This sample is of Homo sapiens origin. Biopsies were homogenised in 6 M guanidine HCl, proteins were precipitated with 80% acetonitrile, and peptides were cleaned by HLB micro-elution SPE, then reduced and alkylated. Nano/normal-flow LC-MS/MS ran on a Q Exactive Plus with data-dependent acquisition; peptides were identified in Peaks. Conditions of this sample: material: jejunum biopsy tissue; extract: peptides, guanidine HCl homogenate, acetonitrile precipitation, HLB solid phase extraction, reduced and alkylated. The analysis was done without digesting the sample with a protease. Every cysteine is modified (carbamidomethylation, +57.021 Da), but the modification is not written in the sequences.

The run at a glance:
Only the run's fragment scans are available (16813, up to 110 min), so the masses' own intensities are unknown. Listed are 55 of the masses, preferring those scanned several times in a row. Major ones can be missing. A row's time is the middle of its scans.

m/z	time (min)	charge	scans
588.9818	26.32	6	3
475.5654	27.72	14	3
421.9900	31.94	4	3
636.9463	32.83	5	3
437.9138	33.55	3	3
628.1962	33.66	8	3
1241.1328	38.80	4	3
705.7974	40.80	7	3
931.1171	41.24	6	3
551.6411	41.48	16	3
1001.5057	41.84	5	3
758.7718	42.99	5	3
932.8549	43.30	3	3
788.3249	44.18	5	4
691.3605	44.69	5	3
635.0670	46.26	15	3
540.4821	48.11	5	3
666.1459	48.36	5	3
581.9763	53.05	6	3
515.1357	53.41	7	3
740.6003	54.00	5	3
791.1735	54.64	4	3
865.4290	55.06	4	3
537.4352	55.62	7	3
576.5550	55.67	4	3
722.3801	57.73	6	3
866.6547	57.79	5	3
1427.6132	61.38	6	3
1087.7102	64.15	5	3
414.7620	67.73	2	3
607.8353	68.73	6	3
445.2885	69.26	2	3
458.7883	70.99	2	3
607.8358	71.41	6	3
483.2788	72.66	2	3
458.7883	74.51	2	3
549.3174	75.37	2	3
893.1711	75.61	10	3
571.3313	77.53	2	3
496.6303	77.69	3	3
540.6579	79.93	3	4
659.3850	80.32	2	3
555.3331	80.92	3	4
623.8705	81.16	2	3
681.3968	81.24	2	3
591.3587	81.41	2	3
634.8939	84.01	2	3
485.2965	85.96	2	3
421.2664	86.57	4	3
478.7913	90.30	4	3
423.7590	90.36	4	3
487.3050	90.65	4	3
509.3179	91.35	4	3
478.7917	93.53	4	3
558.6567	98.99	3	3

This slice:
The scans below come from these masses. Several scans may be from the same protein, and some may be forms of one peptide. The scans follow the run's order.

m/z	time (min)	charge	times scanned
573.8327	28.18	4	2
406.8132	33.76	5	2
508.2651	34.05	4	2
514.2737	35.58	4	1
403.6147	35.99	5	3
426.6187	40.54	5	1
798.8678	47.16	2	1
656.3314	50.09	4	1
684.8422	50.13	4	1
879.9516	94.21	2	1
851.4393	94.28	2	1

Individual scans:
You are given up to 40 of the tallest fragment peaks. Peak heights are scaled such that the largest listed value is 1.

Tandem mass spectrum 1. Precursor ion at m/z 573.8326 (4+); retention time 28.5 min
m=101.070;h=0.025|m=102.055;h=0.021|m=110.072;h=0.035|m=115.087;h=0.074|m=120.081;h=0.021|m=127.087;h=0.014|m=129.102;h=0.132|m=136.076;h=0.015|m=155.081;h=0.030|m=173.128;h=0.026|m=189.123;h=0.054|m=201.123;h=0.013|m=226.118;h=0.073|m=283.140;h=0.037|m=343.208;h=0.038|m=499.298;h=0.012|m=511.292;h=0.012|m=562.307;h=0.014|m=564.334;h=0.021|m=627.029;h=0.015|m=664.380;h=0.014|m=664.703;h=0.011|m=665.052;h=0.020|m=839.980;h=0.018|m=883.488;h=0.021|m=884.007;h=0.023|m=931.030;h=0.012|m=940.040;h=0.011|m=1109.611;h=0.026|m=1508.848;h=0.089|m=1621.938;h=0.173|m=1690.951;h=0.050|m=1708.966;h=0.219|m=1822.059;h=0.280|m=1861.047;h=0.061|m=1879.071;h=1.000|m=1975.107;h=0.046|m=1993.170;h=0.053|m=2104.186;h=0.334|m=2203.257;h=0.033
What each peak is:
189.123  y2
1508.848  b13
1621.938  b14
1708.966  b15
1822.059  b16
1879.071  b17
940.040  b17++
627.029  b17+++
2104.186  b19
2203.257  b20
883.488  y16-NH3++
1690.951  b15-H2O
1861.047  b17-H2O
931.030  b17-H2O++
127.087  GP-CO internal
155.081  GP internal
173.128  IS-CO internal
201.123  IS internal
226.118  PQ internal
283.140  GPQ internal
101.070  Q immonium
102.055  E immonium
What it could be:
1. APRKGKEKKEEQVISLGPQVA (0.90)
From: Small ribosomal subunit protein uS11 (RPS14, P62263)

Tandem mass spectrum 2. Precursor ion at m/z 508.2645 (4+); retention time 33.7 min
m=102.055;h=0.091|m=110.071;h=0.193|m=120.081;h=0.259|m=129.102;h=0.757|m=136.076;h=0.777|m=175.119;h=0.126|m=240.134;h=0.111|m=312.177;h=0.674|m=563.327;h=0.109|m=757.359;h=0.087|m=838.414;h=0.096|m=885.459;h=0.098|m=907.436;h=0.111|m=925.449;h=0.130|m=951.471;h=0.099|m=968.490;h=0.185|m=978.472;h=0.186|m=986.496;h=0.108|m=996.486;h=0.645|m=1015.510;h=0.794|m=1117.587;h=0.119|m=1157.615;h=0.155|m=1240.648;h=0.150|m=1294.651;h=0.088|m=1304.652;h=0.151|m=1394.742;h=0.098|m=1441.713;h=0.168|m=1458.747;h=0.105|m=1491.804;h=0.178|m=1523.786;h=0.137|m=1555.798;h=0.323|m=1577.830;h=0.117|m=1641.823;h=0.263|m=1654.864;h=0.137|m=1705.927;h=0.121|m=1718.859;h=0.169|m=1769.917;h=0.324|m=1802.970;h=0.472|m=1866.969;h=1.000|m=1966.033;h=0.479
What each peak is:
175.119  y1
312.177  y2
1157.615  y9
1304.652  y10
1441.713  y11
1641.823  y13
1769.917  y14
885.459  y14++
1866.969  y15
1718.859  b14
1240.648  y10-CH4SO
1577.830  y13-CH4SO
1705.927  y14-CH4SO
1802.970  y15-CH4SO
1654.864  b14-CH4SO
563.327  PKSLH internal
110.071  H immonium
136.076  Y immonium
What it could be:
1. YPKSLHM(ox)YANRLLDHR (0.98)
From: Apolipoprotein B-100 (APOB, P04114)

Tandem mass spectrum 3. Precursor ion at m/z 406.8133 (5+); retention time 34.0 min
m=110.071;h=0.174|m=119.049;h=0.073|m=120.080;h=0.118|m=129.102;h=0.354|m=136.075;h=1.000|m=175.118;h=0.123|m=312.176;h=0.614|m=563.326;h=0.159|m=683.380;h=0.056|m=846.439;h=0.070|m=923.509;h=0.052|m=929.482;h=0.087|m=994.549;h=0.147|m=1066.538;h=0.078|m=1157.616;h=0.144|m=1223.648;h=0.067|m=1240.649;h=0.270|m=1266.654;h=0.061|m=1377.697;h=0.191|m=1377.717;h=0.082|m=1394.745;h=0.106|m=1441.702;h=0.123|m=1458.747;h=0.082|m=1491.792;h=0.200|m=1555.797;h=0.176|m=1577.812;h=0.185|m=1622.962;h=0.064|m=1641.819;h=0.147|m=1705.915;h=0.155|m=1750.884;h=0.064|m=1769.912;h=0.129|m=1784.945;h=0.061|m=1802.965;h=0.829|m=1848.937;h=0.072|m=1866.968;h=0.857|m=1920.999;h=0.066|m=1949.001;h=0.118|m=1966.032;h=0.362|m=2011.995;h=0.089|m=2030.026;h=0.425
Same neutral mass as scan 2, at another charge and at about the same time. The peaks in common include scan 2's y1, y2, y9, y11, y13, y14 and y15.
What each peak is:
175.118  y1
312.176  y2
923.509  y7
994.549  y8
1157.616  y9
1441.702  y11
1641.819  y13
1769.912  y14
1866.968  y15
1240.649  y10-CH4SO
1577.812  y13-CH4SO
1705.915  y14-CH4SO
1802.965  y15-CH4SO
2030.026  prec
563.326  PKSLH internal
110.071  H immonium
136.075  Y immonium
What it could be:
1. YPKSLHM(ox)YANRLLDHR (0.95)
From: Apolipoprotein B-100 (APOB, P04114)

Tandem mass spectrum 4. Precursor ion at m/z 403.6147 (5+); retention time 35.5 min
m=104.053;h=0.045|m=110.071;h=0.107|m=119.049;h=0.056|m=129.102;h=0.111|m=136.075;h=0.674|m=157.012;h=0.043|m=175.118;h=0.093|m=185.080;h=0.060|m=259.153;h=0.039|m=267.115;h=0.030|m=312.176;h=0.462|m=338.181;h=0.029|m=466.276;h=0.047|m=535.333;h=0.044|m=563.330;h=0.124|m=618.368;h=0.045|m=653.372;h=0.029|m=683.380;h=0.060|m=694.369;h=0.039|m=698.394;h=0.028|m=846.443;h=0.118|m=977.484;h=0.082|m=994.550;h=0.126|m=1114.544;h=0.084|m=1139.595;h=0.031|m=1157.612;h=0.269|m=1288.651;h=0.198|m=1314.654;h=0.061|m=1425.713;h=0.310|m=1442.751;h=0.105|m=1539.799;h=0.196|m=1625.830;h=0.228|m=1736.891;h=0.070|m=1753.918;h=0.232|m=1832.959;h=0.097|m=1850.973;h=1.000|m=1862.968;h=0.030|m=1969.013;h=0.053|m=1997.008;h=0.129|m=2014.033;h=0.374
Against scan 2, this peptide measures about 15.99 Da lighter. Recurring here: scan 2's y1, y2 and y9. Moved by the same mass: scan 2's y10 to 1288.651, y11 to 1425.713, y13 to 1625.830, y14 to 1753.918, y15 to 1850.973.
What each peak is:
175.118  y1
312.176  y2
653.372  y5
994.550  y8
1157.612  y9
1288.651  y10
1425.713  y11
1625.830  y13
1753.918  y14
1850.973  y15
1139.595  y9-H2O
1736.891  y14-NH3
1832.959  y15-H2O
2014.033  prec
338.181  SLH internal
466.276  KSLH internal
563.330  PKSLH internal
694.369  PKSLHM internal
104.053  M immonium
110.071  H immonium
136.075  Y immonium
What it could be:
1. YPKSLHMYANRLLDHR (0.99)
From: Apolipoprotein B-100 (APOB, P04114)

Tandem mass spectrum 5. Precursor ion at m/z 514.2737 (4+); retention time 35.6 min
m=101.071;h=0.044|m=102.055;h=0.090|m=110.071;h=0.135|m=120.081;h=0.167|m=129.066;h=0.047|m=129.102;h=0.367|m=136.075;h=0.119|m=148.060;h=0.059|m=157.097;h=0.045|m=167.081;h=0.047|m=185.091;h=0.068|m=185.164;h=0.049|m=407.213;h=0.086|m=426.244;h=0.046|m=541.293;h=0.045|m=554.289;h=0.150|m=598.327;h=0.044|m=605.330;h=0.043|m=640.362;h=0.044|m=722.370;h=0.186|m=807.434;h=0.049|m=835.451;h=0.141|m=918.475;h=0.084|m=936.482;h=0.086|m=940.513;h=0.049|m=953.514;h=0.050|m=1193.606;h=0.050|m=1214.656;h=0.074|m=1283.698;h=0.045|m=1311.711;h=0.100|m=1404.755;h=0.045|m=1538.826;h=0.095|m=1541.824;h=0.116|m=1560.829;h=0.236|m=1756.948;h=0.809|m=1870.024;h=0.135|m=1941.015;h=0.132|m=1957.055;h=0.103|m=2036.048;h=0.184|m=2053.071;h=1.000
What each peak is:
148.060  y1
1941.015  y16
407.213  b3
554.289  b4
722.370  b6
835.451  b7
1193.606  b10
1560.829  b13-NH3
101.071  Q immonium
102.055  E immonium
110.071  H immonium
120.081  F immonium
What it could be:
1. (ac)-AHRFPALTQEQKKELSE (0.90)
From: Fructose-bisphosphate aldolase B (ALDOB, P05062)

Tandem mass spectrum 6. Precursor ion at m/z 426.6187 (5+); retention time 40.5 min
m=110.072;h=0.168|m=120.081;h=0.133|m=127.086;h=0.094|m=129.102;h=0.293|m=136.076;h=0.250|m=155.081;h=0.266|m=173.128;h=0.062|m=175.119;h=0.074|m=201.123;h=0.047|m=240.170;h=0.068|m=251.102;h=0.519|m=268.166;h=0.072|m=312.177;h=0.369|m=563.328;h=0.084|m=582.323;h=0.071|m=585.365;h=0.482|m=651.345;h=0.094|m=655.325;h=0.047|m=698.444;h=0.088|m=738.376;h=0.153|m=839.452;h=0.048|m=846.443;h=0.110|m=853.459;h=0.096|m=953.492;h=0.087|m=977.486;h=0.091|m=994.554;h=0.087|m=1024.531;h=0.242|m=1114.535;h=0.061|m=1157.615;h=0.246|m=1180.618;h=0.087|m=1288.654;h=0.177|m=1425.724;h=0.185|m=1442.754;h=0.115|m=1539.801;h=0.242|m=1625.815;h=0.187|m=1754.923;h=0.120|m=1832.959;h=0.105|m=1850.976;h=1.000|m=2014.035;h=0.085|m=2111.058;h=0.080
Compared with scan 4, the neutral mass is about 115.02 Da heavier. The peaks in common include that scan's y1, y2, y8, y9, y10, y11, y13 and y15.
What each peak is:
175.119  y1
312.177  y2
994.554  y8
1157.615  y9
1288.654  y10
1425.724  y11
1625.815  y13
1850.976  y15
2014.035  y16
1832.959  y15-H2O
251.102  a2
173.128  SL-CO internal
201.123  SL internal
563.328  PKSLH internal
110.072  H immonium
136.076  Y immonium
What it could be:
1. DYPKSLHMYANRLLDHR (0.99)
From: Apolipoprotein B-100 (APOB, P04114)

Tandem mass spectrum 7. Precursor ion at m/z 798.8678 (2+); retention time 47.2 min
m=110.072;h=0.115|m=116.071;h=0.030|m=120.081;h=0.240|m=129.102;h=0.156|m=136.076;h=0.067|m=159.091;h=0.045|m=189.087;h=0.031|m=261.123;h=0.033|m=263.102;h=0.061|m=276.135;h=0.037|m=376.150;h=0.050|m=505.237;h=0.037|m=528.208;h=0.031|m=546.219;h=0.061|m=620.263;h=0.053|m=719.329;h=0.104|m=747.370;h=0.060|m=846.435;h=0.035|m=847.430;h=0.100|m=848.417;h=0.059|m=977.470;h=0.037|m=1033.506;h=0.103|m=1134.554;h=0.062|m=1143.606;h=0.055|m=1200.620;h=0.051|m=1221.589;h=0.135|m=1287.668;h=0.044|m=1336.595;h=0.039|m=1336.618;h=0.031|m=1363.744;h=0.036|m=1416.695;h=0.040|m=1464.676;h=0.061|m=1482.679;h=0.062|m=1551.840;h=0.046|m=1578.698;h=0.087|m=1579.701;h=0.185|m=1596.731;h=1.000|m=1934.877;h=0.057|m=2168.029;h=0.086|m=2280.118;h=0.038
What each peak is:
505.237  y4
620.263  y5
719.329  y6
847.430  y7
1033.506  y8
1134.554  y9
1221.589  y10
1336.618  y11
261.123  b2
376.150  b3
977.470  b8
1464.676  b12
546.219  b5-H2O
1596.731  prec
120.081  F immonium
159.091  W immonium
What it could be:
1. (ac)-AFDSTWKVDRSEN (0.99)
From: Fatty acid-binding protein, intestinal (FABP2, P12104)

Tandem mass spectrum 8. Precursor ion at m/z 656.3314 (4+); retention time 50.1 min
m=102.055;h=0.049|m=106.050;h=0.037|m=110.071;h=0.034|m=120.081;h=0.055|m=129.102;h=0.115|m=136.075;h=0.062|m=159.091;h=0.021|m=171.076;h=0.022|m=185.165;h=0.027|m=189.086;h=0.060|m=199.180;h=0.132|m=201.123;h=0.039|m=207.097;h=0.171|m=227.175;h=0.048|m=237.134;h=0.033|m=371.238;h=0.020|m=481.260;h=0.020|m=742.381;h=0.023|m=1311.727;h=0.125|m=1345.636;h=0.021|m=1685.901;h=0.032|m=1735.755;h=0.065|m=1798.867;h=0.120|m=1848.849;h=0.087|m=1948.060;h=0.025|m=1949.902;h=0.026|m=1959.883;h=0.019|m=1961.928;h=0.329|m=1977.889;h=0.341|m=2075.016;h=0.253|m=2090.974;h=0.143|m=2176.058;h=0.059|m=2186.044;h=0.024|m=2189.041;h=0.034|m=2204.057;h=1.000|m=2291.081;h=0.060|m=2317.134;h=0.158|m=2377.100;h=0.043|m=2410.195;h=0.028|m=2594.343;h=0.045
What each peak is:
106.050  y1
207.097  y2
227.175  b2
1798.867  b16
1961.928  b17
2075.016  b18
2204.057  b19
2317.134  b20
189.086  y2-H2O
2186.044  b19-H2O
199.180  a2
2176.058  a19
201.123  VT internal
102.055  E immonium
110.071  H immonium
136.075  Y immonium
What it could be:
1. IIGGTECKPHSRPYMAYLEIVTS (0.90)
From: Chymase (CMA1, P23946)

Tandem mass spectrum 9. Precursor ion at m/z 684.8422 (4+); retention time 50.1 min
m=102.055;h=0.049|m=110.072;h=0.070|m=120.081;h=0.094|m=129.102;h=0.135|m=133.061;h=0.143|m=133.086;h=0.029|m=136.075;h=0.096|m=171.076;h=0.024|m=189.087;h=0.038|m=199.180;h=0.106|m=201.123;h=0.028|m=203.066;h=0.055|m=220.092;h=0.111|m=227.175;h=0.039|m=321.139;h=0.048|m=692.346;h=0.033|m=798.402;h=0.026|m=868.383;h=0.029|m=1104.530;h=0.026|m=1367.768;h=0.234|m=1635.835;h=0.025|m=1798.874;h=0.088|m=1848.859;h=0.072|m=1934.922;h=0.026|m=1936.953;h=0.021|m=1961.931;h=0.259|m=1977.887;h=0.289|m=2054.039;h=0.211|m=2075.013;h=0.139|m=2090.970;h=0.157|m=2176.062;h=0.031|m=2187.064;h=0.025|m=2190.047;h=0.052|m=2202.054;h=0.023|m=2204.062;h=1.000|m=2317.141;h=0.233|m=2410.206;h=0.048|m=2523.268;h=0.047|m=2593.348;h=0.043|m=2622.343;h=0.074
Against scan 8, the neutral mass is about 114.04 Da heavier. Recurring here: that scan's b2, b16, b17, b18, b19 and b20. Moved by the same mass: that scan's y1 to 220.092 (y2 here), y2 to 321.139 (y3 here).
What each peak is:
133.061  y1
220.092  y2
321.139  y3
227.175  b2
1798.874  b16
1961.931  b17
2075.013  b18
692.346  b18+++
2204.062  b19
2317.141  b20
203.066  y2-NH3
199.180  a2
2176.062  a19
171.076  TS-H2O internal
189.087  TS internal
201.123  VT internal
102.055  E immonium
110.072  H immonium
136.075  Y immonium
What it could be:
1. IIGGTECKPHSRPYMAYLEIVTSN (0.90)
From: Chymase (CMA1, P23946)

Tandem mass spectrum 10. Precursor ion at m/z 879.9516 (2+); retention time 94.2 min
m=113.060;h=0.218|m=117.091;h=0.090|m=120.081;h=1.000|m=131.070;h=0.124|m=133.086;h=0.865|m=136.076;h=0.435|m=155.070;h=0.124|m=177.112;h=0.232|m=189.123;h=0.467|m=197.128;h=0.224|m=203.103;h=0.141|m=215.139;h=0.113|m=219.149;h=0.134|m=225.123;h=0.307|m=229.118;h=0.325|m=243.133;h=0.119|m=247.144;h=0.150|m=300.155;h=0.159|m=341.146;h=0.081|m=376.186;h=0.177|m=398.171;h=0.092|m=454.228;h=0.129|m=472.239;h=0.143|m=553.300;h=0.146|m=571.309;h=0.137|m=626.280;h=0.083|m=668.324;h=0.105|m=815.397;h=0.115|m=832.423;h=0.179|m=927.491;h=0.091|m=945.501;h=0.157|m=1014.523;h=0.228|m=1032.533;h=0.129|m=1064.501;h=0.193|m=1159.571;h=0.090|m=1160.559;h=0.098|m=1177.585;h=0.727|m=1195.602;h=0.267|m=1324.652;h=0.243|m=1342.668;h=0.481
What each peak is:
189.123  y2
927.491  y8
472.239  b5
571.309  b6
832.423  b8
945.501  b9
1032.533  b10
1195.602  b11
1342.668  b12
300.155  y3-H2O
341.146  b4-H2O
454.228  b5-H2O
553.300  b6-H2O
668.324  b7-NH3
815.397  b8-NH3
1014.523  b10-H2O
1177.585  b11-H2O
1324.652  b12-H2O
215.139  EL-CO internal
219.149  FV-CO internal
225.123  EL-H2O internal
229.118  VE internal
243.133  EL internal
247.144  FV internal
376.186  FVE internal
398.171  SYF internal
120.081  F immonium
136.076  Y immonium
What it could be:
1. AGTELVNFLSYFVELG (0.99)
From: Apolipoprotein A-II (APOA2, P02652)

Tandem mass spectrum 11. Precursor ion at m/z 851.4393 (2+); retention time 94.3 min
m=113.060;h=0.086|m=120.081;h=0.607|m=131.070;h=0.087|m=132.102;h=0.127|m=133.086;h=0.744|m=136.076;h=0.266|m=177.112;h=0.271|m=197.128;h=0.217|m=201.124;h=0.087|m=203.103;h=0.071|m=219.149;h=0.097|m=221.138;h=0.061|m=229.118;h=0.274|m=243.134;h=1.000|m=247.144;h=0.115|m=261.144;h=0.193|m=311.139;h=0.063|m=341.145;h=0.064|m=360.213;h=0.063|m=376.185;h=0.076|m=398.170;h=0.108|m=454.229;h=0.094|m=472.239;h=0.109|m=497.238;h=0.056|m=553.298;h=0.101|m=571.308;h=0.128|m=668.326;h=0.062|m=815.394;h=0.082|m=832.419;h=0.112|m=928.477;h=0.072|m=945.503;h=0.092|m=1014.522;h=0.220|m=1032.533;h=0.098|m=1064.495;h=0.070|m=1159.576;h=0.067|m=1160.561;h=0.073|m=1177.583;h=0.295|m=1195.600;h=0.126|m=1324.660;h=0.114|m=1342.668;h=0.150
Against scan 10, this peptide measures about 57.02 Da lighter. Shared peaks include scan 10's b5, b6, b8, b9, b10, b11 and b12. Shifted by that mass: that scan's y2 to 132.102 (y1 here).
What each peak is:
132.102  y1
261.144  y2
360.213  y3
472.239  b5
571.308  b6
832.419  b8
945.503  b9
1032.533  b10
1195.600  b11
1342.668  b12
243.134  y2-H2O
341.145  b4-H2O
454.229  b5-H2O
553.298  b6-H2O
668.326  b7-NH3
815.394  b8-NH3
928.477  b9-NH3
1014.522  b10-H2O
1177.583  b11-H2O
1324.660  b12-H2O
201.124  LS internal
219.149  FV-CO internal
229.118  VE internal
247.144  FV internal
311.139  YF internal
376.185  FVE internal
398.170  SYF internal
497.238  SYFV internal
120.081  F immonium
136.076  Y immonium
What it could be:
1. AGTELVNFLSYFVEL (0.99)
From: Apolipoprotein A-II (APOA2, P02652)

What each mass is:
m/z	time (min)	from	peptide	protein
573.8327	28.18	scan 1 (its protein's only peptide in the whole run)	APRKGKEKKEEQVISLGPQVA	RPS14 (rests on one peptide)
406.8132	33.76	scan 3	YPKSLHM(ox)YANRLLDHR	APOB
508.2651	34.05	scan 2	YPKSLHM(ox)YANRLLDHR	APOB
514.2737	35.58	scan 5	(ac)-AHRFPALTQEQKKELSE	ALDOB
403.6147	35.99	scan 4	YPKSLHMYANRLLDHR	APOB
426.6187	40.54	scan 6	DYPKSLHMYANRLLDHR	APOB
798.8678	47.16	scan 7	(ac)-AFDSTWKVDRSEN	FABP2
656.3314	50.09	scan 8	IIGGTECKPHSRPYMAYLEIVTS	CMA1
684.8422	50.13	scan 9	IIGGTECKPHSRPYMAYLEIVTSN	CMA1
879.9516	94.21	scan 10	AGTELVNFLSYFVELG	APOA2
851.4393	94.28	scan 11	AGTELVNFLSYFVEL	APOA2

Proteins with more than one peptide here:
- Scans 2, 3, 4 and 6: 2 peptides of Apolipoprotein B-100 (APOB, P04114). These scans cover residues 1199-1215 of its 4563 residues.
- Scans 8 and 9: 2 peptides of Chymase (CMA1, P23946). These scans cover residues 22-45 of its 247 residues.
- Scans 10 and 11: 2 peptides of Apolipoprotein A-II (APOA2, P02652). These scans cover residues 79-94 of its 100 residues.